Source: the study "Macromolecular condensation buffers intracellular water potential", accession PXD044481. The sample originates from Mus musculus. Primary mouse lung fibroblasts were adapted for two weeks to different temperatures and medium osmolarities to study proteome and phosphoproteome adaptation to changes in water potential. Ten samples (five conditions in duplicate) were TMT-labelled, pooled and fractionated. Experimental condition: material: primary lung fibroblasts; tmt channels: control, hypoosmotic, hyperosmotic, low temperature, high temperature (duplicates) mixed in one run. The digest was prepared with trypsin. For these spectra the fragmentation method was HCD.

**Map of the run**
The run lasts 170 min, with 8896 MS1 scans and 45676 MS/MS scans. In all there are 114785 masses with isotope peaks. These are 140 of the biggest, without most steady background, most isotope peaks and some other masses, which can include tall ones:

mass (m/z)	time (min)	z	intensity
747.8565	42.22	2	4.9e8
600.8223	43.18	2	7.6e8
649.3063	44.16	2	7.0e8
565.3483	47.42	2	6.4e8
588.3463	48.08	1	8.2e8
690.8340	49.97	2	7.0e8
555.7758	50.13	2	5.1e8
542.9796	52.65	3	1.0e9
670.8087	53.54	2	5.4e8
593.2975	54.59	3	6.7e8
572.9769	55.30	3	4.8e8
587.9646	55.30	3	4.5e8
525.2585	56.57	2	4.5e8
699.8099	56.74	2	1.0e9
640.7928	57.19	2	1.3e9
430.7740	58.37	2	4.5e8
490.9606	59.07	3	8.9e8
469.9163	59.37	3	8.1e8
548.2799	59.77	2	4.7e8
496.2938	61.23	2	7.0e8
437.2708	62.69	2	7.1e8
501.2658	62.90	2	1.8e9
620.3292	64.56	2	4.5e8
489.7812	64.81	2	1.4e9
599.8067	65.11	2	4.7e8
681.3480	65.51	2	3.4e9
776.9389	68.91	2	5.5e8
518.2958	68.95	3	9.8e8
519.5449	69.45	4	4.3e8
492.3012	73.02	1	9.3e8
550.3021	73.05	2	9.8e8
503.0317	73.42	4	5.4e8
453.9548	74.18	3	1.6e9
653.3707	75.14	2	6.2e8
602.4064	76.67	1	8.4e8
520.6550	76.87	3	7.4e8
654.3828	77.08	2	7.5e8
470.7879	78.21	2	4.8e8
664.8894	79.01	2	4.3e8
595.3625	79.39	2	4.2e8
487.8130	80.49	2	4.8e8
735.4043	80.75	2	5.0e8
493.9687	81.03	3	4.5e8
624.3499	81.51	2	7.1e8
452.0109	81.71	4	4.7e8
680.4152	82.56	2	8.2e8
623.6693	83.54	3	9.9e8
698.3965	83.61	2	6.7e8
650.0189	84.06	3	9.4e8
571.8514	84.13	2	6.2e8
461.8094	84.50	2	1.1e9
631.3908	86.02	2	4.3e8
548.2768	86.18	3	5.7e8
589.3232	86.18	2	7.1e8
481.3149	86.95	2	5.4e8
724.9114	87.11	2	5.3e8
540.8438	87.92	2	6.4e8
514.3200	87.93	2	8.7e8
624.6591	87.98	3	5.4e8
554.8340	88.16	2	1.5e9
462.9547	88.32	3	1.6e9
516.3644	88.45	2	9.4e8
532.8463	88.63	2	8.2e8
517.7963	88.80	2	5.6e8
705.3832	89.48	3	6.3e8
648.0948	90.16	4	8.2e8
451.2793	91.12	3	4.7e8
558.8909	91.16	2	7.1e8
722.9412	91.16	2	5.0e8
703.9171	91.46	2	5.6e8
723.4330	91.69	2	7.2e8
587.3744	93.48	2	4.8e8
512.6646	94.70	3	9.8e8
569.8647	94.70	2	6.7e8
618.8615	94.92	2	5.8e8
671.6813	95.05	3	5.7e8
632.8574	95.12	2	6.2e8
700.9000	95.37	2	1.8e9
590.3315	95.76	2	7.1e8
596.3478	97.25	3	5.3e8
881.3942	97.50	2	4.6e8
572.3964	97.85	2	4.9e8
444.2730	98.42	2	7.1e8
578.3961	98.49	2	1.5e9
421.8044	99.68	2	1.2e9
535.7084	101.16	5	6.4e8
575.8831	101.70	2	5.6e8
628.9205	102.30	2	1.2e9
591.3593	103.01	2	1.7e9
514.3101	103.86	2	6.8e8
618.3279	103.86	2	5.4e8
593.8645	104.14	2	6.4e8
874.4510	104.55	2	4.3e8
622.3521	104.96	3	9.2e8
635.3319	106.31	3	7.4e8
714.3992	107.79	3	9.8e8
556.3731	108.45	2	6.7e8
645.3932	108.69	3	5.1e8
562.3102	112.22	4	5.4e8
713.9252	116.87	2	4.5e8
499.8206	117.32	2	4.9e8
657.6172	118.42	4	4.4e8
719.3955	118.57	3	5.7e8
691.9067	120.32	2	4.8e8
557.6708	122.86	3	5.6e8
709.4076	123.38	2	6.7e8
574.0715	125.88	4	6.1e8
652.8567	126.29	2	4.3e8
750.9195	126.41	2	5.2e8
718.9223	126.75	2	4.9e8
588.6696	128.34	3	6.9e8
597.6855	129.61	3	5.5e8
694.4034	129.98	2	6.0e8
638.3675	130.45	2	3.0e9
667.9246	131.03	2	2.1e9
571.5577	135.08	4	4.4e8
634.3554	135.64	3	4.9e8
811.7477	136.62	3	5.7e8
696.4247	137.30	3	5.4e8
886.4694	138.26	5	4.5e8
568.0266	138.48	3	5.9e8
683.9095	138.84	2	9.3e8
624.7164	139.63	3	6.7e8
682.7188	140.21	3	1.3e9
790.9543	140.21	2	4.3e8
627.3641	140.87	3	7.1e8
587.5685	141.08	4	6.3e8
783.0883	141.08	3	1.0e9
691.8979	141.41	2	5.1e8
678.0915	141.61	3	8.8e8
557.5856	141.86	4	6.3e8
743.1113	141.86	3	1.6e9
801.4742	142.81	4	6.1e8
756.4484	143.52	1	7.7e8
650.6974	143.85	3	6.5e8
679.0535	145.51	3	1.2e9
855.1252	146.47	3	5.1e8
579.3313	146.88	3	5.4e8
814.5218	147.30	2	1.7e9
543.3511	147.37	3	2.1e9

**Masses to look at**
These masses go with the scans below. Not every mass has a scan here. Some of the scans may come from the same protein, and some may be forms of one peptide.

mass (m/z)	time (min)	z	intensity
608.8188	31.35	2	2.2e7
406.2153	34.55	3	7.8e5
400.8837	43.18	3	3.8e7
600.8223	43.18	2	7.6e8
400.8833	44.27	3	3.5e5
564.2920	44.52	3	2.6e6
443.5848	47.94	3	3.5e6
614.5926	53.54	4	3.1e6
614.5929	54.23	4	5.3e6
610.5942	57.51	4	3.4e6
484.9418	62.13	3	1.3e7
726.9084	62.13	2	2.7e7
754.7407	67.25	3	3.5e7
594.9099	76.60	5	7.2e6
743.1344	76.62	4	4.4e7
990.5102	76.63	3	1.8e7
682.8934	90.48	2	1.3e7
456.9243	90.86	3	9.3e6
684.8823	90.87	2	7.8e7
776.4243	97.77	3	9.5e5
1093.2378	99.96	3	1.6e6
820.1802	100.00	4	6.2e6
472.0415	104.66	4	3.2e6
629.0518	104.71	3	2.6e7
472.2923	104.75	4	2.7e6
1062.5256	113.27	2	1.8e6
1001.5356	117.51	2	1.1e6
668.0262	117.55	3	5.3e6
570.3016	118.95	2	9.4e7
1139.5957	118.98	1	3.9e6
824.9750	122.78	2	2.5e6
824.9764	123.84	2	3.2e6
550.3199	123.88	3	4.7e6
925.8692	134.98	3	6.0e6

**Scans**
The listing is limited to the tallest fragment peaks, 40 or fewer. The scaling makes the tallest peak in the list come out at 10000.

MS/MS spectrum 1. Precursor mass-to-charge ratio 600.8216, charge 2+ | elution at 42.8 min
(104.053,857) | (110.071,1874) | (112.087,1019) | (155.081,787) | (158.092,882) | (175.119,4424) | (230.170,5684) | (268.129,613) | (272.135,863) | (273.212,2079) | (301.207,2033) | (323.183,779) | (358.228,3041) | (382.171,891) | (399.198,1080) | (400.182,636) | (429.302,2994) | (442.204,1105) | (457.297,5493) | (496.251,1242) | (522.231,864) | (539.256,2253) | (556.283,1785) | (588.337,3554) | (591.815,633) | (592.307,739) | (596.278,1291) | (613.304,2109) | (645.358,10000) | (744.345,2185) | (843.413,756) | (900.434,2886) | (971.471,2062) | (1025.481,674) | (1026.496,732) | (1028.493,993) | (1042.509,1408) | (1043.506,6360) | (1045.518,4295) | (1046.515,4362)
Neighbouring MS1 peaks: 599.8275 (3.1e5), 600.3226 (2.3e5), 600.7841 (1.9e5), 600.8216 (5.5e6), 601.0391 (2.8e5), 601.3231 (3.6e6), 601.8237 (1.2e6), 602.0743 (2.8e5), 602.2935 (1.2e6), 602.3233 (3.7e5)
Possible identities:
1. [TMT6plex]-AGVMGPP[Oxidation]GNR	0.98
Matched peaks: 104.053 imm. M, 112.087 imm. R-NH3, 155.081 internal GP, 158.092 y1-NH3, 175.119 y1, 230.170 intact tag, 268.129 internal GPP[Oxidation], 272.135 y2-NH3, 273.212 a1, 301.207 b1, 358.228 b2, 382.171 internal PP[Oxidation]GN, 429.302 a3, 442.204 y4-NH3, 457.297 b3, 539.256 y5-NH3, 556.283 y5, 588.337 b4, 591.815 precursor-H2O^2+, 592.307 precursor-NH3^2+, 596.278 y6-NH3, 613.304 y6, 645.358 b5, 744.345 y7, 843.413 y8, 900.434 y9

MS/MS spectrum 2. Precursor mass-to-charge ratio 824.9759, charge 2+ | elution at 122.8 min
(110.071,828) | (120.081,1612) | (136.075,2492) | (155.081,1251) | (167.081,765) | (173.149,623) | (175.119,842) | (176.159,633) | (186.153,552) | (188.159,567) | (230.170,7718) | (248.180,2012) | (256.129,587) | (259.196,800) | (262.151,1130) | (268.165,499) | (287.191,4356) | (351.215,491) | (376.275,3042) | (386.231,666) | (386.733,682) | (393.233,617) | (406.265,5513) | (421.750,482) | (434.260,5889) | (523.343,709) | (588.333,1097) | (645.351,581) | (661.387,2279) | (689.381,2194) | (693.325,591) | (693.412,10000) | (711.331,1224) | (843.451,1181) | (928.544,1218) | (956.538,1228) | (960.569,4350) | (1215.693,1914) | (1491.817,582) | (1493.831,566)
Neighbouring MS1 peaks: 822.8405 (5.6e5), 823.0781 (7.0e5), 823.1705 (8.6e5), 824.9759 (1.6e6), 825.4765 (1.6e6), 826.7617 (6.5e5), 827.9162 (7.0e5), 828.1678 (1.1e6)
Possible identities:
1. [TMT6plex]-GFPGTPGLP[Oxidation]GFK[TMT6plex]	0.75
Matched peaks: 120.081 imm. F, 155.081 internal PG, 230.170 intact tag, 256.129 internal PGT, 259.196 a1, 268.165 internal PGL, 287.191 b1, 376.275 y1, 406.265 a2, 434.260 b2, 523.343 y2, 588.333 b4, 661.387 a5, 689.381 b5, 693.412 y4, 843.451 b7, 928.544 a8, 956.538 b8, 960.569 y7, 1215.693 y10

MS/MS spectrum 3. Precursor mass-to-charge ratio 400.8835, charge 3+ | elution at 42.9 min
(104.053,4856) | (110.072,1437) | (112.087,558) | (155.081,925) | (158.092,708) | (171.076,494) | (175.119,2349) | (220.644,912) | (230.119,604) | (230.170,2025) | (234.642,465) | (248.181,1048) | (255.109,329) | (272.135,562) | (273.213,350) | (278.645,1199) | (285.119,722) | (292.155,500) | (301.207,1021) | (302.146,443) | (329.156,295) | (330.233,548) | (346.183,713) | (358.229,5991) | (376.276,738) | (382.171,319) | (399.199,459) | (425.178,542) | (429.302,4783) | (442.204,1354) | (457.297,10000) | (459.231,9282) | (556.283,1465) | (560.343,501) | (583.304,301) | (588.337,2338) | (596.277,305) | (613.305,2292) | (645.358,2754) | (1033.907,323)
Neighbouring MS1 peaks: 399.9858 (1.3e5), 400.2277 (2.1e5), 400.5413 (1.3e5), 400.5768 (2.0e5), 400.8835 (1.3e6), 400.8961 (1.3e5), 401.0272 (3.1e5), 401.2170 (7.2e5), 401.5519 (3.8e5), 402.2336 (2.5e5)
The same neutral mass as scan 1, at another charge and at about the same time. Shared peaks include that scan's b1, b2, b3, b4, b5, y1, y5 and y6.
Possible identities:
1. [TMT6plex]-AGVMGPP[Oxidation]GNR	0.90
Matched peaks: 104.053 imm. M, 112.087 imm. R-NH3, 155.081 internal GP, 158.092 y1-NH3, 171.076 internal P[Oxidation]G, 175.119 y1, 230.119 y4^2+, 230.170 intact tag, 272.135 y2-NH3, 273.213 a1, 278.645 y5^2+, 285.119 internal P[Oxidation]GN, 301.207 b1, 329.156 y3-NH3, 330.233 a2, 346.183 y3, 358.229 b2, 382.171 internal PP[Oxidation]GN, 429.302 a3, 442.204 y4-NH3, 457.297 b3, 459.231 y4, 556.283 y5, 560.343 a4, 588.337 b4, 596.277 y6-NH3, 613.305 y6, 645.358 b5

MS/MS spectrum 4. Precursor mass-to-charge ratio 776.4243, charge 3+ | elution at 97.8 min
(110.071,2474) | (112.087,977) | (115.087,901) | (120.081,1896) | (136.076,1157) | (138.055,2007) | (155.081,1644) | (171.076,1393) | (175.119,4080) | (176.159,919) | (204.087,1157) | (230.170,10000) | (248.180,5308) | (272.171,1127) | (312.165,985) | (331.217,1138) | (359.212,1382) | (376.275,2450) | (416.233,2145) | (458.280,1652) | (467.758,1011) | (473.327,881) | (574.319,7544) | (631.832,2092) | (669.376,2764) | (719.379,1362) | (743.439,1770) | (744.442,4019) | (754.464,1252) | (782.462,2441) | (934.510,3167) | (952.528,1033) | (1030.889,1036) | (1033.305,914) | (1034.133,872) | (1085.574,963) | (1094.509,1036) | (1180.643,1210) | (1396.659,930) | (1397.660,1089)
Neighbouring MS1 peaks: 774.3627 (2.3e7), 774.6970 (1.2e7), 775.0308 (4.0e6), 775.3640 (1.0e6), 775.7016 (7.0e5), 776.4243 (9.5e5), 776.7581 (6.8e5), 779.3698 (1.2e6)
Possible identities:
1. [TMT6plex]-EGPVGLP[Oxidation]GIDGRP[Oxidation]GPIGPAGPR	0.35
Matched peaks: 112.087 imm. R-NH3, 175.119 y1, 230.170 intact tag, 272.171 y2, 312.165 y3-NH3, 331.217 a1, 359.212 b1, 416.233 b2, 467.758 y10^2+, 574.319 y12^2+, 631.832 y13^2+, 669.376 b5, 754.464 a6, 782.462 b6, 934.510 y10, 952.528 b8, 1180.643 b10

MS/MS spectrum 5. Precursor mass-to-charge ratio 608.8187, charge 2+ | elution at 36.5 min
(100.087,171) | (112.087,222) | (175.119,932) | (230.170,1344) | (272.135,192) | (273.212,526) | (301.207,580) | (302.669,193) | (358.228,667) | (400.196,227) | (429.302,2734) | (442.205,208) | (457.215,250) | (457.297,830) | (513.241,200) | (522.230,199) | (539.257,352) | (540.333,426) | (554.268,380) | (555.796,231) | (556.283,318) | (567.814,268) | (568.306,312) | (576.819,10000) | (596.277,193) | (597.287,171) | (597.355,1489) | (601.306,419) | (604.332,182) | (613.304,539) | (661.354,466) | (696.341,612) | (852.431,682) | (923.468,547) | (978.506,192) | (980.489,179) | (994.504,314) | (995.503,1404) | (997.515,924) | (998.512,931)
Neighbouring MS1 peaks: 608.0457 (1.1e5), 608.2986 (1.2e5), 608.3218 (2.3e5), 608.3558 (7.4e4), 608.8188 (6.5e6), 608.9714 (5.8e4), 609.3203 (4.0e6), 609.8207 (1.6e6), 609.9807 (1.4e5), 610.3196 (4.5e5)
Against scan 3, this peptide measures about 15.99 Da heavier. Recurring here: that scan's b1, b2, b3, y1, y5 and y6. Moved by the same mass: that scan's b4 to 604.332, b5 to 661.354.
Possible identities:
1. [TMT6plex]-AGVM[Oxidation]GPP[Oxidation]GNR	0.70
Matched peaks: 112.087 imm. R-NH3, 175.119 y1, 230.170 intact tag, 272.135 y2-NH3, 273.212 a1, 301.207 b1, 358.228 b2, 429.302 a3, 442.205 y4-NH3, 457.297 b3, 539.257 y5-NH3, 540.333 b4-CH4SO, 556.283 y5, 576.819 precursor-CH4SO^2+, 596.277 y6-NH3, 597.355 b5-CH4SO, 604.332 b4, 613.304 y6, 661.354 b5, 696.341 y7-CH4SO, 852.431 y9-CH4SO

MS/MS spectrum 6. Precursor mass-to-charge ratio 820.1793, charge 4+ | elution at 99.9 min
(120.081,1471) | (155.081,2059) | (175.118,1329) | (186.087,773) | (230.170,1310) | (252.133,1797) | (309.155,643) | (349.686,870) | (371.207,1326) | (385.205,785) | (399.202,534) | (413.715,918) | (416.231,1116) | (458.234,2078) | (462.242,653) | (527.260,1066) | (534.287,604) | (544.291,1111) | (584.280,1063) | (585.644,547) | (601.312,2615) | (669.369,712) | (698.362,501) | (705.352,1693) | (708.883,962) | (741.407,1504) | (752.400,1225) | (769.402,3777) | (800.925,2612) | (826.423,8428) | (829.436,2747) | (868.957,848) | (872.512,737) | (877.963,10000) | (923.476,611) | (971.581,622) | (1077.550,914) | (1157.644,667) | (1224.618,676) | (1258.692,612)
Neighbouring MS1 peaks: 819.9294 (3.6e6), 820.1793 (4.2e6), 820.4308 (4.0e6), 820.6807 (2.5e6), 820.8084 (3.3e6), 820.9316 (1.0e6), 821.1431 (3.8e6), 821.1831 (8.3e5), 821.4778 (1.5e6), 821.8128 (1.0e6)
Possible identities:
1. [TMT6plex]-GEQGPAGPPGFQGLPGPSGTTGEVGK[TMT6plex]PGER selected as M+1	0.99
Matched peaks: 120.081 imm. F, 155.081 internal GP, 175.118 y1, 186.087 internal QG, 230.170 intact tag, 252.133 internal GPP, 309.155 internal GPPG, 399.202 internal PPGF, 416.231 b2, 458.234 y4, 527.260 b3-NH3, 534.287 y14^3+, 544.291 b3, 584.280 b4-NH3, 585.644 y16^3+, 601.312 b4, 698.362 b5, 708.883 y12^2+, 741.407 a6, 752.400 y13^2+, 769.402 b6, 800.925 y14^2+, 826.423 b7, 829.436 y15^2+, 868.957 y16-H2O^2+, 872.512 y6, 877.963 y16^2+, 923.476 b8, 971.581 y7, 1077.550 b10, 1157.644 y9, 1224.618 b11, 1258.692 y10

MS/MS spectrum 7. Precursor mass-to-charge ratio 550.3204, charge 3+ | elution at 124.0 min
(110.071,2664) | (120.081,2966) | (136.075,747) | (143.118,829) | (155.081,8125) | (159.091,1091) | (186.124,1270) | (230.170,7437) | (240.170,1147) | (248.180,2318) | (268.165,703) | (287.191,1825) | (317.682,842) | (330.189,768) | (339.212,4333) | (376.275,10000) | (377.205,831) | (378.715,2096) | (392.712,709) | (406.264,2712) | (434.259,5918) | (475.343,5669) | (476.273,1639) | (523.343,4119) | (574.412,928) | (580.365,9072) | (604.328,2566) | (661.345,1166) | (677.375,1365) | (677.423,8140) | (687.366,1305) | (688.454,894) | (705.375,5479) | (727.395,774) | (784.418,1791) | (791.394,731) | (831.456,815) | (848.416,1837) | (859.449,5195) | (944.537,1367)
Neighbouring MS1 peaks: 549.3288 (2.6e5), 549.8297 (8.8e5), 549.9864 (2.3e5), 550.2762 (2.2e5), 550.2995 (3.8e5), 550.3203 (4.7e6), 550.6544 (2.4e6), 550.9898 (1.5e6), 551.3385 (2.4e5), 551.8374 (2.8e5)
Possible identities:
1. [TMT6plex]-GFP[Oxidation]GTPGLPGFK[TMT6plex]	0.75
Matched peaks: 120.081 imm. F, 155.081 internal PG, 230.170 intact tag, 268.165 internal PGL, 287.191 b1, 339.212 y4^2+, 376.275 y1, 406.264 a2, 434.259 b2, 523.343 y2, 580.365 y3, 604.328 b4, 677.423 y4, 687.366 b5-H2O, 705.375 b5, 784.418 b6-H2O, 831.456 a7, 859.449 b7

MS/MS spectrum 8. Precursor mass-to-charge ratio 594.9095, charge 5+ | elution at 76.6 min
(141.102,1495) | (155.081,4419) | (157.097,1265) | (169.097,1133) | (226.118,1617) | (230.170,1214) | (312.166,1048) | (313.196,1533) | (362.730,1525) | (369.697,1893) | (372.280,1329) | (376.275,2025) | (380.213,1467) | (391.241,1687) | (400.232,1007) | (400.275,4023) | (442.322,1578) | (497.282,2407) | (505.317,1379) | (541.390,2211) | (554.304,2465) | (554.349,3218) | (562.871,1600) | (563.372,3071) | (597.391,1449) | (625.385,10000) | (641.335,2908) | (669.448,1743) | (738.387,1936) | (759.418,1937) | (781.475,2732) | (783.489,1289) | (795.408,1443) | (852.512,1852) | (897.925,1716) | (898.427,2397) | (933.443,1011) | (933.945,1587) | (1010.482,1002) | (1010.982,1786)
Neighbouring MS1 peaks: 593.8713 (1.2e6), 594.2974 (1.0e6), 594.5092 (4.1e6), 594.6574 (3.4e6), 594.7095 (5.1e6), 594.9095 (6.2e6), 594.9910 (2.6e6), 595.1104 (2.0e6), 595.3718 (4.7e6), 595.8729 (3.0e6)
Possible identities:
1. [TMT6plex]-GIPGAVGAPGPAGASGDRGEAGAAGPSGPAGPR selected as M+2	0.90
Matched peaks: 141.102 internal AP-CO, 155.081 internal PG, 157.097 internal VG, 169.097 internal AP, 226.118 internal PGA, 230.170 intact tag, 312.166 y3-NH3, 369.697 y8^2+, 372.280 a2, 400.232 y4, 400.275 b2, 497.282 y5, 554.304 y6, 554.349 b4, 597.391 a5, 625.385 b5, 641.335 y7, 738.387 y8, 781.475 b7, 795.408 y9, 852.512 b8, 897.925 y21^2+, 898.427 y21^2+ isotope, 933.443 y22^2+, 933.945 y22^2+ isotope, 1010.482 y24^2+, 1010.982 y24^2+ isotope

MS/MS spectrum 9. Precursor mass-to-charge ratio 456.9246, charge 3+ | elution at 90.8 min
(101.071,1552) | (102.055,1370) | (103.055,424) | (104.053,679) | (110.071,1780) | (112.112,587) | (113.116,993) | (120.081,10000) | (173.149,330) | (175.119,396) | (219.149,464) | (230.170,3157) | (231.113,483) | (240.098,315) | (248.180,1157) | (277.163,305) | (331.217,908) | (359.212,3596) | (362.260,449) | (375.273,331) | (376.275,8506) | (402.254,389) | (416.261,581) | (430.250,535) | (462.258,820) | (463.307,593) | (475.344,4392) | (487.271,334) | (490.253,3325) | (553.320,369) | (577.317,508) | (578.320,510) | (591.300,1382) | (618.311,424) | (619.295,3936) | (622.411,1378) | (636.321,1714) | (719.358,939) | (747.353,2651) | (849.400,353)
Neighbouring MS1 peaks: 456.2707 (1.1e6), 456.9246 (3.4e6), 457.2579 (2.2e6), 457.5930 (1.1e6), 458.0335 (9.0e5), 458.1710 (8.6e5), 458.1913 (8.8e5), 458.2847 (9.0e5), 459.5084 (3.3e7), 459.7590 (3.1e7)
Possible identities:
1. [TMT6plex]-EMEQFVK[TMT6plex]	0.99
Matched peaks: 101.071 imm. Q, 102.055 imm. E, 104.053 imm. M, 120.081 imm. F, 230.170 intact tag, 331.217 a1, 359.212 b1, 376.275 y1, 462.258 a2, 475.344 y2, 490.253 b2, 591.300 a3, 619.295 b3, 622.411 y3, 719.358 a4, 747.353 b4

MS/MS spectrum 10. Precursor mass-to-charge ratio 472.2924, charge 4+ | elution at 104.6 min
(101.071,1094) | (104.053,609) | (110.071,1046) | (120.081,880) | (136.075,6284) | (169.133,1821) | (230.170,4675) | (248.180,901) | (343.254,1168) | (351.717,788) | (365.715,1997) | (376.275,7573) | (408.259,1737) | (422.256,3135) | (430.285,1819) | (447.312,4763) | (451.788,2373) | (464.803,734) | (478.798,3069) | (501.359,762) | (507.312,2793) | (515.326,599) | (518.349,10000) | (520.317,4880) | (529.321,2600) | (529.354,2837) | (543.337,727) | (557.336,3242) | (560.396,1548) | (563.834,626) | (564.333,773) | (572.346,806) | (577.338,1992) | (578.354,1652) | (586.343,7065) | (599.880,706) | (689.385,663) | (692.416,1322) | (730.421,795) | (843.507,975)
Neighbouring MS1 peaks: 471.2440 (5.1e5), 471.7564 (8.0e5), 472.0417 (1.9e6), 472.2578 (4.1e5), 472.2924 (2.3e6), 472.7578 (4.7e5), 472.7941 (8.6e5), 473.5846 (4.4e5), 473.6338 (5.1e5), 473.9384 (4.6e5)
Possible identities:
1. [TMT6plex]-RNVMILTNPVAAK[TMT6plex] selected as M+1	0.99
Matched peaks: 104.053 imm. M, 230.170 intact tag, 365.715 b4^2+, 376.275 y1, 422.256 b5^2+, 430.285 y2-NH3, 447.312 y2, 478.798 b6^2+, 518.349 y3, 520.317 b7-H2O^2+, 529.321 b7^2+, 577.338 b8-H2O^2+, 586.343 b8^2+, 730.421 b4, 843.507 b5

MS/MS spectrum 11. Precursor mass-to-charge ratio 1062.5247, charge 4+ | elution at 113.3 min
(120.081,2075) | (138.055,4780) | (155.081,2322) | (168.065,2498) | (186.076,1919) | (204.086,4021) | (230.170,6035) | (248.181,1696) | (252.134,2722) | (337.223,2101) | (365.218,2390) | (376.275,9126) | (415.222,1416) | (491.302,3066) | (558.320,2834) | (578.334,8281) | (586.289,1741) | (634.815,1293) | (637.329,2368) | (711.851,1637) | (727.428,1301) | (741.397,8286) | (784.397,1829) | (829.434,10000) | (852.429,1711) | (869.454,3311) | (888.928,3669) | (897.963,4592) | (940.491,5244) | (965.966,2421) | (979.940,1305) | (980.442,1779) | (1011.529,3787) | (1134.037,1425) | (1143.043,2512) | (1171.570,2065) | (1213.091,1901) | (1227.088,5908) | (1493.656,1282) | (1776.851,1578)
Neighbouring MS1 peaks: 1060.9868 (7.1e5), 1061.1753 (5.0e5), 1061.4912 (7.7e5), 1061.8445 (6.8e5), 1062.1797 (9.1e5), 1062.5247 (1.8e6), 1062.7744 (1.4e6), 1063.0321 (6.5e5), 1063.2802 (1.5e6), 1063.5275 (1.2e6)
Possible identities:
1. [TMT6plex]-GRDGVDGPMGPPGPP[Oxidation]GSPGPP[Oxidation]GSPAPPGLTGNFAAQYSDK[TMT6plex]	0.30
Matched peaks: 120.081 imm. F, 155.081 internal GP, 230.170 intact tag, 252.134 internal GPP, 365.218 internal PPGL, 376.275 y1, 415.222 b6^2+, 491.302 y2, 558.320 b3, 578.334 y3, 586.289 b10^2+, 634.815 b11^2+, 711.851 b13^2+, 741.397 y4, 829.434 b6, 852.429 y5-NH3, 869.454 y5, 888.928 b17^2+, 897.963 y15^2+, 940.491 y6, 965.966 b19^2+, 1011.529 y7, 1134.037 b23-H2O^2+, 1143.043 b23^2+, 1171.570 b10, 1227.088 b25^2+, 1776.851 b17

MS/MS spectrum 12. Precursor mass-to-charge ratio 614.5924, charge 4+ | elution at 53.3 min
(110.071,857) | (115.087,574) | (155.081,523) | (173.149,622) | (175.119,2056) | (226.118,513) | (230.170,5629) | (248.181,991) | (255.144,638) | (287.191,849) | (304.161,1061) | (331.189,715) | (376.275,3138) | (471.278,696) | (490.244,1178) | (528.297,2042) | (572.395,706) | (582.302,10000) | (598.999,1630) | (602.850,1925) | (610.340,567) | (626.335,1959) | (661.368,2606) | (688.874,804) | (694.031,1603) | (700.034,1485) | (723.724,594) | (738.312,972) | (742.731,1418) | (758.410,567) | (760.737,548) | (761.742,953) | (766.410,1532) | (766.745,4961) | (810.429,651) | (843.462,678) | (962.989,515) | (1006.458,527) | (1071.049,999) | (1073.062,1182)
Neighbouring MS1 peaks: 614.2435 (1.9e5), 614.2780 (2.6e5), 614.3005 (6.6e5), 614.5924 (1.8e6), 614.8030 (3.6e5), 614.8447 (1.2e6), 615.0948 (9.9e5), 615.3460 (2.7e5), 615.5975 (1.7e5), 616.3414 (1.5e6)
Possible identities:
1. [TMT6plex]-GPSGPQGIRGDK[TMT6plex]GEP[Oxidation]GDK[TMT6plex]	0.40
Matched peaks: 230.170 intact tag, 287.191 b1, 331.189 y4^2+, 376.275 y1, 471.278 b3, 528.297 b4, 598.999 b14^3+, 602.850 y7^2+, 610.340 precursor-NH3^4+, 626.335 b11^2+, 661.368 y4, 688.874 y9^2+, 694.031 b17^3+, 723.724 y17^3+, 758.410 y10-NH3^2+, 810.429 b7, 843.462 y12-NH3^2+

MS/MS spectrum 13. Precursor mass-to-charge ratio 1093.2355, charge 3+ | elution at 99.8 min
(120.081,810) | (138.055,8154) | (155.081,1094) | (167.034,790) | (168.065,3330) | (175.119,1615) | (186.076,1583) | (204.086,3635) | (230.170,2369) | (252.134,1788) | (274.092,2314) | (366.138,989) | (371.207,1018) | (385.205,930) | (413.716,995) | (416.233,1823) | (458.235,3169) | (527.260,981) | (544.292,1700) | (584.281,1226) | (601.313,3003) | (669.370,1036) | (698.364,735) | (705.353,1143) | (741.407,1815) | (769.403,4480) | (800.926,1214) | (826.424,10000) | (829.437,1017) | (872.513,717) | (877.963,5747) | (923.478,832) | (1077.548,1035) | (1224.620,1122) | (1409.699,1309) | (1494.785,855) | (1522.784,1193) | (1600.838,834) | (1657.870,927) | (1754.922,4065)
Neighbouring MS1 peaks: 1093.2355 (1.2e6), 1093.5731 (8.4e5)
Possible identities:
1. [TMT6plex]-GEQGPAGPPGFQGLPGPSGTTGEVGK[TMT6plex]PGER selected as M+1	0.99
Matched peaks: 120.081 imm. F, 155.081 internal GP, 175.119 y1, 230.170 intact tag, 252.134 internal GPP, 416.233 b2, 458.235 y4, 527.260 b3-NH3, 544.292 b3, 584.281 b4-NH3, 601.313 b4, 698.364 b5, 741.407 a6, 769.403 b6, 800.926 y14^2+, 826.424 b7, 829.437 y15^2+, 872.513 y6, 877.963 y16^2+, 923.478 b8, 1077.548 b10, 1224.620 b11, 1409.699 b13, 1494.785 a14, 1522.784 b14, 1600.838 y14, 1657.870 y15, 1754.922 y16

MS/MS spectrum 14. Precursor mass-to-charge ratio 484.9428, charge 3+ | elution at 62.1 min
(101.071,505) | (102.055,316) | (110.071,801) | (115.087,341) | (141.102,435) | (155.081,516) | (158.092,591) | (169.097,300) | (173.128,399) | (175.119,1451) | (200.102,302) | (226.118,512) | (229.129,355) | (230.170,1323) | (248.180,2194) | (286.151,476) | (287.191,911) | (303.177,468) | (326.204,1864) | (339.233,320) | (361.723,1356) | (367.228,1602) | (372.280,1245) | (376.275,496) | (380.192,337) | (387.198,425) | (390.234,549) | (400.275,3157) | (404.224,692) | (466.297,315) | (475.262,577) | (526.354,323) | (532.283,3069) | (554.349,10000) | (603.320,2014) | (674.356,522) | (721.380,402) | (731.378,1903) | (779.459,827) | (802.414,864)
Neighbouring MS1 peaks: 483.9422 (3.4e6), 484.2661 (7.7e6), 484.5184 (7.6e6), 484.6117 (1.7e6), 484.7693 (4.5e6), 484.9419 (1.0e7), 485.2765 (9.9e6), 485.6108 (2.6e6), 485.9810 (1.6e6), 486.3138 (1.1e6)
Possible identities:
1. [TMT6plex]-GIPGPAGAAGATGAR	0.99
Matched peaks: 141.102 internal PA-CO, 155.081 internal PG, 158.092 y1-NH3, 169.097 internal PA, 175.119 y1, 200.102 internal AGA, 226.118 internal GPA, 229.129 y2-NH3, 230.170 intact tag, 286.151 y3-NH3, 287.191 b1, 303.177 y3, 372.280 a2, 380.192 internal PGPAG, 387.198 y4-NH3, 400.275 b2, 404.224 y4, 475.262 y5, 526.354 a4, 532.283 y6, 554.349 b4, 603.320 y7, 674.356 y8, 731.378 y9, 779.459 b7, 802.414 y10

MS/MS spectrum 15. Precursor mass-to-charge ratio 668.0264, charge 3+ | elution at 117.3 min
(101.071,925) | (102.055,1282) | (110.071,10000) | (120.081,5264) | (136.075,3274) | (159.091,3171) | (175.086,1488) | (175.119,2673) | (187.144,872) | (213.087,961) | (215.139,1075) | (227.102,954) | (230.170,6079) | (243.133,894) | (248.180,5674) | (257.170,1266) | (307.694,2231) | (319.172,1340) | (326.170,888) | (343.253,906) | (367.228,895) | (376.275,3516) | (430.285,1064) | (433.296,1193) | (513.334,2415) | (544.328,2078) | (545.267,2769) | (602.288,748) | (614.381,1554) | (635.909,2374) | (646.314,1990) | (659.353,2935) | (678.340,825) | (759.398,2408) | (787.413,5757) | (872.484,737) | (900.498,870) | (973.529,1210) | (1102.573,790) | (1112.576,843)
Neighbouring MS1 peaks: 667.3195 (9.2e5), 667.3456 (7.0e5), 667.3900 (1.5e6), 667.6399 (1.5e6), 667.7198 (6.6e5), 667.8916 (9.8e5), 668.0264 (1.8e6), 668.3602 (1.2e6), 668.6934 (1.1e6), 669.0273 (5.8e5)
Possible identities:
1. [TMT6plex]-SLNN[Deamidated]QIETLLTPEGSR	0.95
Matched peaks: 101.071 imm. Q, 102.055 imm. E, 175.119 y1, 230.170 intact tag, 319.172 y3, 430.285 b2, 544.328 b3, 545.267 y5, 646.314 y6, 659.353 b4, 759.398 y7, 787.413 b5, 872.484 y8, 900.498 b6, 973.529 y9, 1102.573 y10, 1112.576 b8-H2O

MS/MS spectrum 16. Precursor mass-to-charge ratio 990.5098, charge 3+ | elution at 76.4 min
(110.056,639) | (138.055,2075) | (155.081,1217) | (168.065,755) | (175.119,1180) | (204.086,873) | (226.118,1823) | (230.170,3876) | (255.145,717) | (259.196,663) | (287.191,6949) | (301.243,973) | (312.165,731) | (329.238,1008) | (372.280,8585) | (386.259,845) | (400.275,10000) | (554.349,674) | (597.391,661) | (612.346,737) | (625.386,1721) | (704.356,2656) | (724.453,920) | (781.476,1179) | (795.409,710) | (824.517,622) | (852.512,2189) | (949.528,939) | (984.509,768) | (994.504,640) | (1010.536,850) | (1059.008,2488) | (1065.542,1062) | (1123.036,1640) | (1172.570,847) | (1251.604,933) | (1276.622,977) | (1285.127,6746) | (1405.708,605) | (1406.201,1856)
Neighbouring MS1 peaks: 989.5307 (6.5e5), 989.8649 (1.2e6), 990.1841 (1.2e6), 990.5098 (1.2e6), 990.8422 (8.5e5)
Possible identities:
1. [TMT6plex]-GIPGAVGAPGPAGASGDRGEAGAAGPSGPAGPR selected as M+1	0.90
Matched peaks: 155.081 internal PG, 175.119 y1, 226.118 internal PGA, 230.170 intact tag, 255.145 y2-NH3, 259.196 a1, 287.191 b1, 312.165 y3-NH3, 372.280 a2, 400.275 b2, 554.349 b4, 597.391 a5, 625.386 b5, 704.356 y16^2+, 724.453 b6, 781.476 b7, 795.409 y9, 824.517 a8, 852.512 b8, 984.509 precursor-NH3^3+, 994.504 y12, 1059.008 y25^2+, 1065.542 y13, 1123.036 y27^2+, 1172.570 y28^2+, 1251.604 y15

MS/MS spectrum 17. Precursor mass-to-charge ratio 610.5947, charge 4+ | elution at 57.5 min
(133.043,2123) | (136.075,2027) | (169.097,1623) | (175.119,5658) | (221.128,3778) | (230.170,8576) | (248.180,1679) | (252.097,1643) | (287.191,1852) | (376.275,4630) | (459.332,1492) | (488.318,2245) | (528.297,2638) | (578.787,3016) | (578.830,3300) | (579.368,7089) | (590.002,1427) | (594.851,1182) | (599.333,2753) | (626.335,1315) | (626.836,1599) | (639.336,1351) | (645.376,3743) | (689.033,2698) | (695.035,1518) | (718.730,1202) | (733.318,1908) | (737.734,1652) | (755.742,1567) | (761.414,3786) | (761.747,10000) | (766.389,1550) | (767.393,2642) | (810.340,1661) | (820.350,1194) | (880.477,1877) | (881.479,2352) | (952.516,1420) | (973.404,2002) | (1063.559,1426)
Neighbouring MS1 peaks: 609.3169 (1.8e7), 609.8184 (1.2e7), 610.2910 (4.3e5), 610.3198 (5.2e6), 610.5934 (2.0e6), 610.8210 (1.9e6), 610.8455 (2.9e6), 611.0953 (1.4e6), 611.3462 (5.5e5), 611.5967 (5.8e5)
Possible identities:
1. [TMT6plex]-GPSGPQGIRGDK[TMT6plex]GEPGDK[TMT6plex]	0.90
Matched peaks: 230.170 intact tag, 287.191 b1, 376.275 y1, 528.297 b4, 594.851 y7^2+, 626.335 b11^2+, 626.836 b11^2+ isotope, 645.376 y4

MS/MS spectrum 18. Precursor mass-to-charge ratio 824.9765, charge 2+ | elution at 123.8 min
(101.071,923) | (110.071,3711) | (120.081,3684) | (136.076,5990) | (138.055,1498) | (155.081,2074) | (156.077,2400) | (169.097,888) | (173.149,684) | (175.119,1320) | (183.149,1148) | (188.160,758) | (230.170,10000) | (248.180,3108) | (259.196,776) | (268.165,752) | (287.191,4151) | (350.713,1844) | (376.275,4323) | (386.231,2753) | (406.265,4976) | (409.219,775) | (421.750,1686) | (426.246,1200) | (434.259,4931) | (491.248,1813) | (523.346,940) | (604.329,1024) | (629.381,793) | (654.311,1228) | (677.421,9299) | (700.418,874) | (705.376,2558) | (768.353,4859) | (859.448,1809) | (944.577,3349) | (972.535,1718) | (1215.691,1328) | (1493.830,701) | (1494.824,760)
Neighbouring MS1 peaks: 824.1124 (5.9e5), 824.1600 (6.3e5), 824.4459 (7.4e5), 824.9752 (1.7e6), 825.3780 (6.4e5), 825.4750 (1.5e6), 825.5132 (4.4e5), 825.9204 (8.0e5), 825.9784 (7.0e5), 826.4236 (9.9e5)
Possible identities:
1. [TMT6plex]-GFP[Oxidation]GTPGLPGFK[TMT6plex]	0.75
Matched peaks: 120.081 imm. F, 155.081 internal PG, 230.170 intact tag, 259.196 a1, 268.165 internal PGL, 287.191 b1, 376.275 y1, 406.265 a2, 434.259 b2, 523.346 y2, 604.329 b4, 677.421 y4, 705.376 b5, 859.448 b7, 944.577 y7, 972.535 b8, 1215.691 y10

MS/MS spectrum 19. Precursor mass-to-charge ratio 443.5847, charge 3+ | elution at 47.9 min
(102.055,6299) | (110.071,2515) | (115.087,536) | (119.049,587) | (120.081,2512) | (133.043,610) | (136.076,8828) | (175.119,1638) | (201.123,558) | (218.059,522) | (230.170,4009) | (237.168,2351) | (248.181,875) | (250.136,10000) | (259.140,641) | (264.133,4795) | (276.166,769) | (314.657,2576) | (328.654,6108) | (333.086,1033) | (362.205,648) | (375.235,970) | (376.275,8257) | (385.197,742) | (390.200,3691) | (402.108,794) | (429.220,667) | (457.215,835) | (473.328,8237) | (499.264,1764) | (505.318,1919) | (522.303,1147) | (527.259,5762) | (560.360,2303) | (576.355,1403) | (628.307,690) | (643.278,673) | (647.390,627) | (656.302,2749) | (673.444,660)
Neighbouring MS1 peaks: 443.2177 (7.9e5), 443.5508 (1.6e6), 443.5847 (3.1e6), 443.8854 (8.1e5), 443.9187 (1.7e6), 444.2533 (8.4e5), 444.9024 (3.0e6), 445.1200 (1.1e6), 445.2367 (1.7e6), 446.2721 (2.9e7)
Possible identities:
1. [TMT6plex]-C[Carbamidomethyl]HELSPK[TMT6plex]	0.99
Matched peaks: 102.055 imm. E, 110.071 imm. H, 133.043 imm. C(cam), 201.123 internal LS, 230.170 intact tag, 237.168 y2^2+, 264.133 b2^2+, 328.654 b3^2+, 362.205 a1, 376.275 y1, 385.197 b4^2+, 390.200 b1, 473.328 y2, 499.264 a2, 527.259 b2, 560.360 y3, 628.307 a3, 656.302 b3, 673.444 y4

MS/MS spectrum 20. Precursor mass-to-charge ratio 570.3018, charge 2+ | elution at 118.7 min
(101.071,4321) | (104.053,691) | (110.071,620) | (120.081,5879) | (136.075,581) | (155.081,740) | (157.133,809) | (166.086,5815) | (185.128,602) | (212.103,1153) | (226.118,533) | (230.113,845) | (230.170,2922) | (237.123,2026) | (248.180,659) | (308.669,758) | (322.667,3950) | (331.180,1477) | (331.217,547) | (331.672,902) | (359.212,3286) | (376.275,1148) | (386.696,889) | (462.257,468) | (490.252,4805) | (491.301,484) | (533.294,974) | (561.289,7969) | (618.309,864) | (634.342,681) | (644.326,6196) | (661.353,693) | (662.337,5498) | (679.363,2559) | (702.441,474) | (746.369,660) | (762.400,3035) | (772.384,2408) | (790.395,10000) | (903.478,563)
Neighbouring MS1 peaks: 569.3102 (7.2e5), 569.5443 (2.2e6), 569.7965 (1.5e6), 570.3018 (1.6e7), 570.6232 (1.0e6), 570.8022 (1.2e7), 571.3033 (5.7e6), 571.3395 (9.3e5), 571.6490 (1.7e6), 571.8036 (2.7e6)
Possible identities:
1. [TMT6plex]-EMATQLAF	0.99
Matched peaks: 101.071 imm. Q, 104.053 imm. M, 120.081 imm. F, 157.133 internal LA-CO, 166.086 y1, 185.128 internal LA, 212.103 internal TQ-H2O, 230.113 internal TQ, 230.170 intact tag, 237.123 y2, 331.217 a1, 359.212 b1, 462.257 a2, 490.252 b2, 533.294 a3, 561.289 b3, 634.342 a4, 644.326 b4-H2O, 662.337 b4, 762.400 a5, 772.384 b5-H2O, 790.395 b5, 903.478 b6

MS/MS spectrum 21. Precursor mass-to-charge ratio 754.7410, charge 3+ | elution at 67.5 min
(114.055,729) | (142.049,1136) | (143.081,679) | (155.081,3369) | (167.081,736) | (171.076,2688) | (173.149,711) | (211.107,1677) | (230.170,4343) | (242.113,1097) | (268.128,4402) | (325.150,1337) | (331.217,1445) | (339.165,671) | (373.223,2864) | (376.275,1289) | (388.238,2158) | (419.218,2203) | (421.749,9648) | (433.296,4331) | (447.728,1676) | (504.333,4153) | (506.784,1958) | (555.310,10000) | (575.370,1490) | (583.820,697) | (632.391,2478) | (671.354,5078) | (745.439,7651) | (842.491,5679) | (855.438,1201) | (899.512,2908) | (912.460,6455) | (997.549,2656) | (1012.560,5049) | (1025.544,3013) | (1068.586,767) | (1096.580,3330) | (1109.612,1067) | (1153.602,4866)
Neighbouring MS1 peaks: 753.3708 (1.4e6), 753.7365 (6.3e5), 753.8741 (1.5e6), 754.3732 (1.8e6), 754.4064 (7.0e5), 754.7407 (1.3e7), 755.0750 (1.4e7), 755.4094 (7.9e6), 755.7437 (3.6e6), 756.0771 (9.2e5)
Possible identities:
1. [TMT6plex]-TGP[Oxidation]P[Oxidation]GPSGIAGPP[Oxidation]GPP[Oxidation]GAAGK[TMT6plex]	0.70
Matched peaks: 143.081 internal AA, 155.081 internal GP, 171.076 internal GP[Oxidation], 211.107 internal PP[Oxidation], 230.170 intact tag, 242.113 internal GPS, 268.128 internal P[Oxidation]GP, 325.150 internal GPP[Oxidation]G, 331.217 b1, 339.165 internal AGPP[Oxidation], 373.223 y6^2+, 376.275 y1, 388.238 b2, 421.749 y7^2+, 433.296 y2, 504.333 y3, 506.784 y9^2+, 555.310 y10^2+, 575.370 y4, 583.820 y11^2+, 632.391 y5, 671.354 b5, 745.439 y6, 842.491 y7, 855.438 b7, 899.512 y8, 912.460 b8, 997.549 a9, 1012.560 y9, 1025.544 b9, 1068.586 a10, 1096.580 b10, 1109.612 y10, 1153.602 b11

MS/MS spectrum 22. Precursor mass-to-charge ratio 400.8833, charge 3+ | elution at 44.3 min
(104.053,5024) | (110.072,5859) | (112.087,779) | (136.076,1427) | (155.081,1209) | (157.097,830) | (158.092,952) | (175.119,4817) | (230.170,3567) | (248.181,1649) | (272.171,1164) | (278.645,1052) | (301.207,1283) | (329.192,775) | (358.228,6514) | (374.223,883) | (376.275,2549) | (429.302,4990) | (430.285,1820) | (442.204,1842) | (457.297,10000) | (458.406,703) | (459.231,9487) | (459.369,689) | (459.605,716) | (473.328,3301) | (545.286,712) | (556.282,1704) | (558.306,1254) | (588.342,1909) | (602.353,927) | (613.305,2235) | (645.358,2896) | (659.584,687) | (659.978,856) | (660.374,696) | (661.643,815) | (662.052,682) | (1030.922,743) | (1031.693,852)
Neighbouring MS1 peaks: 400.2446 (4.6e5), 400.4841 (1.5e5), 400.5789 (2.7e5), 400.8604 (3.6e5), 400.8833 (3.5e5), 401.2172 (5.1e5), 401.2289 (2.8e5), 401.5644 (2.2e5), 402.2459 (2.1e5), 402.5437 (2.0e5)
Same neutral mass as scan 1, in a different charge state. Recurring here: scan 1's b1, b2, b3, b4, b5, y1, y5 and y6.
Possible identities:
1. [TMT6plex]-AGVMGPP[Oxidation]GNR	0.70
Matched peaks: 104.053 imm. M, 112.087 imm. R-NH3, 155.081 internal GP, 157.097 internal GV, 158.092 y1-NH3, 175.119 y1, 230.170 intact tag, 278.645 y5^2+, 301.207 b1, 358.228 b2, 429.302 a3, 442.204 y4-NH3, 457.297 b3, 459.231 y4, 556.282 y5, 588.342 b4, 613.305 y6, 645.358 b5

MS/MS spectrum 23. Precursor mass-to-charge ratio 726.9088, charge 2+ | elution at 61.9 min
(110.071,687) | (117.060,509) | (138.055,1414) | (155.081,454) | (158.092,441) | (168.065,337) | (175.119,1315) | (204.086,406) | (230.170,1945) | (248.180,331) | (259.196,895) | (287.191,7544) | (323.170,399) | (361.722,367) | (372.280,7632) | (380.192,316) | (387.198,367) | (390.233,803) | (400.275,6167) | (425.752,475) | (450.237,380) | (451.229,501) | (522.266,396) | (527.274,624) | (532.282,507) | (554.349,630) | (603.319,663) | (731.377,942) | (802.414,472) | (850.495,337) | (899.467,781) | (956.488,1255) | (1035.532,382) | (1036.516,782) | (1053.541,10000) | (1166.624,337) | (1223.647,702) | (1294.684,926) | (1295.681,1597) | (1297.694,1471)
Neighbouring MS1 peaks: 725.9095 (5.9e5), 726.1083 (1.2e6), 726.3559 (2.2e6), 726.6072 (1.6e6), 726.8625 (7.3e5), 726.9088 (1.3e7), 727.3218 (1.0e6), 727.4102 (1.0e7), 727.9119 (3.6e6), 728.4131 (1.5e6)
Same neutral mass as scan 14, in a different charge state and at about the same time. Recurring here: scan 14's b1, b2, b4, y1, y6, y7, y9 and y10.
Possible identities:
1. [TMT6plex]-GIPGPAGAAGATGAR	0.99
Matched peaks: 155.081 internal PG, 158.092 y1-NH3, 175.119 y1, 230.170 intact tag, 259.196 a1, 287.191 b1, 323.170 internal PGPA, 372.280 a2, 380.192 internal PGPAG, 387.198 y4-NH3, 400.275 b2, 450.237 y11^2+, 451.229 internal PGPAGA, 527.274 y13^2+, 532.282 y6, 554.349 b4, 603.319 y7, 731.377 y9, 802.414 y10, 850.495 b8, 899.467 y11, 956.488 y12, 1035.532 y13-H2O, 1036.516 y13-NH3, 1053.541 y13, 1166.624 y14

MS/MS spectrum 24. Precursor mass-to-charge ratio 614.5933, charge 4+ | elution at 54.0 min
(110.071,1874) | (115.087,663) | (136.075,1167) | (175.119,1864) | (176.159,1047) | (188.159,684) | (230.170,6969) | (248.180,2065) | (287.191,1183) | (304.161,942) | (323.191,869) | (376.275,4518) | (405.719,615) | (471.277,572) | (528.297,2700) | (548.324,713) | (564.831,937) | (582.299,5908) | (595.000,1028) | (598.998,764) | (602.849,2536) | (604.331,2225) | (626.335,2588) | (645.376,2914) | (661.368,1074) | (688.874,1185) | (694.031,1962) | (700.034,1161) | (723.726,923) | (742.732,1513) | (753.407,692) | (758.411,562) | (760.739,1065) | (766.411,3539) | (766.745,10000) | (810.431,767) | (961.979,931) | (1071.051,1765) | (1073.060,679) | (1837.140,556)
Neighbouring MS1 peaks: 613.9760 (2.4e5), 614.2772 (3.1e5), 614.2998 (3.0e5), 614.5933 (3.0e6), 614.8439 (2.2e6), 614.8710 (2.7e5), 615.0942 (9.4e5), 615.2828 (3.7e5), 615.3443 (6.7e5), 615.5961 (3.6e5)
Possible identities: unknown

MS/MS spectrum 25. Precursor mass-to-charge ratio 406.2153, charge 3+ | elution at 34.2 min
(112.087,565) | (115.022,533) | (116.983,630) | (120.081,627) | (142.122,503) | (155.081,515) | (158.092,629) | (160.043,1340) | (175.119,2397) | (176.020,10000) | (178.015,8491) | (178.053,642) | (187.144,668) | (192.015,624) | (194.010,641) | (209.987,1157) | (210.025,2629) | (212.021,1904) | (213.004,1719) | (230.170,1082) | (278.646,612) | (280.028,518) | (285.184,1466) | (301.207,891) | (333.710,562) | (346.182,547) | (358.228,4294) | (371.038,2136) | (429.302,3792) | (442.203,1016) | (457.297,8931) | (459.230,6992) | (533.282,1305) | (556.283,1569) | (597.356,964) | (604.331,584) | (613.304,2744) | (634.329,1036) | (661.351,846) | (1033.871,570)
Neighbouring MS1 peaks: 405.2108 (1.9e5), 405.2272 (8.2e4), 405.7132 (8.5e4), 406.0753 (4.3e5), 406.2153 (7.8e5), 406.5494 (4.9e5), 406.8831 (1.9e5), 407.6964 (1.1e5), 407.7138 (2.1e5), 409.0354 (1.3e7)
Compared with scan 3, this peptide measures about 16.00 Da heavier. Shared peaks include scan 3's b2, b3, y1, y3, y4, y5, y5^2+ and y6. Shifted by that mass: scan 3's b4 to 604.331, b5 to 661.351.
Possible identities:
1. [TMT6plex]-AGVM[Oxidation]GPP[Oxidation]GNR	0.90
Matched peaks: 112.087 imm. R-NH3, 155.081 internal GP, 158.092 y1-NH3, 175.119 y1, 230.170 intact tag, 278.646 y5^2+, 301.207 b1, 346.182 y3, 358.228 b2, 429.302 a3, 442.203 y4-NH3, 457.297 b3, 459.230 y4, 556.283 y5, 597.356 b5-CH4SO, 604.331 b4, 613.304 y6, 661.351 b5

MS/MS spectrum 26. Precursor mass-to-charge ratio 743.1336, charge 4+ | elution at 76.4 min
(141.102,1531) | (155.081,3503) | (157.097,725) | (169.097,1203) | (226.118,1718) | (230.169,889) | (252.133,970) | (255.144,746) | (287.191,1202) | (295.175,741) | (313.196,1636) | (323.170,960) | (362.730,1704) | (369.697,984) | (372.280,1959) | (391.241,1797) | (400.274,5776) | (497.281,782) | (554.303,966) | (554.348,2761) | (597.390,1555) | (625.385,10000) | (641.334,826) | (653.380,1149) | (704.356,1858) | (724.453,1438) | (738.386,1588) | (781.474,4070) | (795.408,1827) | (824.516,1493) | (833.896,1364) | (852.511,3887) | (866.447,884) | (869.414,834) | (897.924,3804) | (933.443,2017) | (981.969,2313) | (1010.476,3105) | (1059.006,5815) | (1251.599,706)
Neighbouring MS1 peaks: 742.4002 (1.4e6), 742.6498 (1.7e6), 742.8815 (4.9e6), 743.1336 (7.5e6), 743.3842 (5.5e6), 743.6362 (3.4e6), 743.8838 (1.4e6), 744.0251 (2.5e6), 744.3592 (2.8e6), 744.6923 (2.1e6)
Possible identities:
1. [TMT6plex]-GIPGAVGAPGPAGASGDRGEAGAAGPSGPAGPR selected as M+1	0.99
Matched peaks: 141.102 internal AP-CO, 155.081 internal PG, 157.097 internal VG, 169.097 internal AP, 226.118 internal PGA, 230.169 intact tag, 252.133 internal PGP, 255.144 y2-NH3, 287.191 b1, 323.170 internal APGP, 369.697 y8^2+, 372.280 a2, 400.274 b2, 497.281 y5, 554.303 y6, 554.348 b4, 597.390 a5, 625.385 b5, 641.334 y7, 704.356 y16^2+, 724.453 b6, 738.386 y8, 781.474 b7, 795.408 y9, 824.516 a8, 833.896 y19^2+, 852.511 b8, 866.447 y10, 869.414 y20^2+, 897.924 y21^2+, 933.443 y22^2+, 981.969 y23^2+, 1010.476 y24^2+, 1059.006 y25^2+, 1251.599 y15

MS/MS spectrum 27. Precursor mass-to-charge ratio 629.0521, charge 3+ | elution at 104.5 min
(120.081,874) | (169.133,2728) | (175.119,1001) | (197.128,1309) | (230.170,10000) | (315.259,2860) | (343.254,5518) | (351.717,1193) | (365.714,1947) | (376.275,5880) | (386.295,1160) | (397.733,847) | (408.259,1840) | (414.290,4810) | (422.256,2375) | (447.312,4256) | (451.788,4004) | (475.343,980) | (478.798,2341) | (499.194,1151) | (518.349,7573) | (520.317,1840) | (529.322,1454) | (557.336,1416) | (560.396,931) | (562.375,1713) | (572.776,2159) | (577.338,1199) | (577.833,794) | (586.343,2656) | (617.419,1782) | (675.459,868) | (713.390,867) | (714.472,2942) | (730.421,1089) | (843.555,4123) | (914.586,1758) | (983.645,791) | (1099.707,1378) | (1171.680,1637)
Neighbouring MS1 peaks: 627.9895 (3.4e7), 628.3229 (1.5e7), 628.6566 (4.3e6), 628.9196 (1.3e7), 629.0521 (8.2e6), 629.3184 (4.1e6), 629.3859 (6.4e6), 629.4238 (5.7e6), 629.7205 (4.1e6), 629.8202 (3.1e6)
Possible identities:
1. [TMT6plex]-RNVMILTNPVAAK[TMT6plex]	0.99
Matched peaks: 169.133 internal PV-CO, 197.128 internal PV, 230.170 intact tag, 365.714 b4^2+, 376.275 y1, 422.256 b5^2+, 447.312 y2, 478.798 b6^2+, 518.349 y3, 520.317 b7-H2O^2+, 529.322 b7^2+, 577.338 b8-H2O^2+, 577.833 b8-NH3^2+, 586.343 b8^2+, 617.419 y4, 713.390 b4-NH3, 714.472 y5, 730.421 b4, 1171.680 b8

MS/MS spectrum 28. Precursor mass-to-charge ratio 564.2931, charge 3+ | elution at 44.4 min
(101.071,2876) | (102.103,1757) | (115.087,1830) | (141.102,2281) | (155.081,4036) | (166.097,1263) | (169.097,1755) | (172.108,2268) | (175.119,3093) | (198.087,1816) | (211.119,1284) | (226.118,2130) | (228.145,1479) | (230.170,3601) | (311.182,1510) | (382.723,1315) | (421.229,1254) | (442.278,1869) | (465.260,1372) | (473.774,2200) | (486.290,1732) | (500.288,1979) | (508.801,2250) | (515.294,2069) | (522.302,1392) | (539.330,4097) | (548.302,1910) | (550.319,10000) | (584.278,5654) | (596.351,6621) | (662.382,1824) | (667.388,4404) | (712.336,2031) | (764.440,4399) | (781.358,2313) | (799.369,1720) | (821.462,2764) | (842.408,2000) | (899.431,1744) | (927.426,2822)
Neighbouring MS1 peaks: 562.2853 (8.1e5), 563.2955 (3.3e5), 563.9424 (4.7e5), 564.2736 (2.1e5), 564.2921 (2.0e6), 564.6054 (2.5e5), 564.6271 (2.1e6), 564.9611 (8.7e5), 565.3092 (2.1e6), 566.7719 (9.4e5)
Possible identities:
1. RGSPGEAGSAGPAGPPGLR	0.99
Matched peaks: 141.102 internal PA-CO, 155.081 internal PG, 169.097 internal PA, 175.119 y1, 226.118 internal AGP, 382.723 y8^2+, 442.278 y4, 522.302 y5-NH3, 539.330 y5, 584.278 b6, 596.351 y6, 667.388 y7, 712.336 b8, 764.440 y8, 781.358 b9-H2O, 799.369 b9, 821.462 y9, 899.431 a11, 927.426 b11

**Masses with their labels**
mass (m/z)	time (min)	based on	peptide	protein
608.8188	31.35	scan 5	[TMT6plex]-AGVM[Oxidation]GPP[Oxidation]GNR (uncertain)	Col1a2, if the peptide is right
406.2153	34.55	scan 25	[TMT6plex]-AGVM[Oxidation]GPP[Oxidation]GNR	Col1a2
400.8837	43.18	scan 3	[TMT6plex]-AGVMGPP[Oxidation]GNR	Col1a2
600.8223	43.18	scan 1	[TMT6plex]-AGVMGPP[Oxidation]GNR	Col1a2
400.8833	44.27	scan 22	[TMT6plex]-AGVMGPP[Oxidation]GNR (uncertain)	Col1a2, if the peptide is right
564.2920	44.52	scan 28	RGSPGEAGSAGPAGPPGLR	Col1a2
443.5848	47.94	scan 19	[TMT6plex]-C[Carbamidomethyl]HELSPK[TMT6plex]	Tes
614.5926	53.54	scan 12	[TMT6plex]-GPSGPQGIRGDK[TMT6plex]GEP[Oxidation]GDK[TMT6plex] (only a guess)	Col1a2, if the peptide is right
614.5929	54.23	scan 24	unknown	-
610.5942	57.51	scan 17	[TMT6plex]-GPSGPQGIRGDK[TMT6plex]GEPGDK[TMT6plex]	Col1a2
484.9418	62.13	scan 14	[TMT6plex]-GIPGPAGAAGATGAR	Col1a2
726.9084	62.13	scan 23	[TMT6plex]-GIPGPAGAAGATGAR	Col1a2
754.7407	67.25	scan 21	[TMT6plex]-TGP[Oxidation]P[Oxidation]GPSGIAGPP[Oxidation]GPP[Oxidation]GAAGK[TMT6plex] (uncertain)	Col1a2, if the peptide is right
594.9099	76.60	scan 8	[TMT6plex]-GIPGAVGAPGPAGASGDRGEAGAAGPSGPAGPR selected as M+2	Col1a2
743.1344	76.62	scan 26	[TMT6plex]-GIPGAVGAPGPAGASGDRGEAGAAGPSGPAGPR selected as M+1	Col1a2
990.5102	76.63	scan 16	[TMT6plex]-GIPGAVGAPGPAGASGDRGEAGAAGPSGPAGPR selected as M+1	Col1a2
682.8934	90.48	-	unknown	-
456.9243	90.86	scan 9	[TMT6plex]-EMEQFVK[TMT6plex]	Tes
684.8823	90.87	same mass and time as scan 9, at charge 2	[TMT6plex]-EMEQFVK[TMT6plex]	Tes
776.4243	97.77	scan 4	[TMT6plex]-EGPVGLP[Oxidation]GIDGRP[Oxidation]GPIGPAGPR (only a guess)	Col1a2, if the peptide is right
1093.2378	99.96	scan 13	[TMT6plex]-GEQGPAGPPGFQGLPGPSGTTGEVGK[TMT6plex]PGER selected as M+1	Col1a2
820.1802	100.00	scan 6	[TMT6plex]-GEQGPAGPPGFQGLPGPSGTTGEVGK[TMT6plex]PGER selected as M+1	Col1a2
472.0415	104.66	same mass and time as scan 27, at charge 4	[TMT6plex]-RNVMILTNPVAAK[TMT6plex]	Tes
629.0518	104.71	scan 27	[TMT6plex]-RNVMILTNPVAAK[TMT6plex]	Tes
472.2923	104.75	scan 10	[TMT6plex]-RNVMILTNPVAAK[TMT6plex] selected as M+1	Tes
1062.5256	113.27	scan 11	[TMT6plex]-GRDGVDGPMGPPGPP[Oxidation]GSPGPP[Oxidation]GSPAPPGLTGNFAAQYSDK[TMT6plex] (only a guess)	Col1a2, if the peptide is right
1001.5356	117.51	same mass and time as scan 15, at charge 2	[TMT6plex]-SLNN[Deamidated]QIETLLTPEGSR	Col1a2
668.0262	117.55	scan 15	[TMT6plex]-SLNN[Deamidated]QIETLLTPEGSR	Col1a2
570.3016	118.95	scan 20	[TMT6plex]-EMATQLAF	Col1a2
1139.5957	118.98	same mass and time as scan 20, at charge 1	[TMT6plex]-EMATQLAF	Col1a2
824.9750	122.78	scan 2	[TMT6plex]-GFPGTPGLP[Oxidation]GFK[TMT6plex] (uncertain)	Col1a2, if the peptide is right
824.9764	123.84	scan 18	[TMT6plex]-GFP[Oxidation]GTPGLPGFK[TMT6plex] (uncertain)	Col1a2, if the peptide is right
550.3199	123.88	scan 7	[TMT6plex]-GFP[Oxidation]GTPGLPGFK[TMT6plex] (uncertain)	Col1a2, if the peptide is right
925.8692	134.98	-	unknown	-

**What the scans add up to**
- Scans 1, 3, 6, 8, 13, 14, 15, 16, 17, 20, 23, 25, 26 and 28: 8 peptides of Collagen alpha-2(I) chain (Col1a2, Q01149). These scans cover residues 334-348, 387-405, 420-429, 550-579, 682-714, 1003-1020, 1147-1162 and 1255-1262 of its 1372 residues. Scans 2, 4, 5, 7, 11, 12, 18, 21 and 22 may belong here too.
- Scans 9, 10, 19 and 27: 3 peptides of Testin (Tes, P47226). These scans cover residues 94-106, 169-175 and 179-185 of its 423 residues.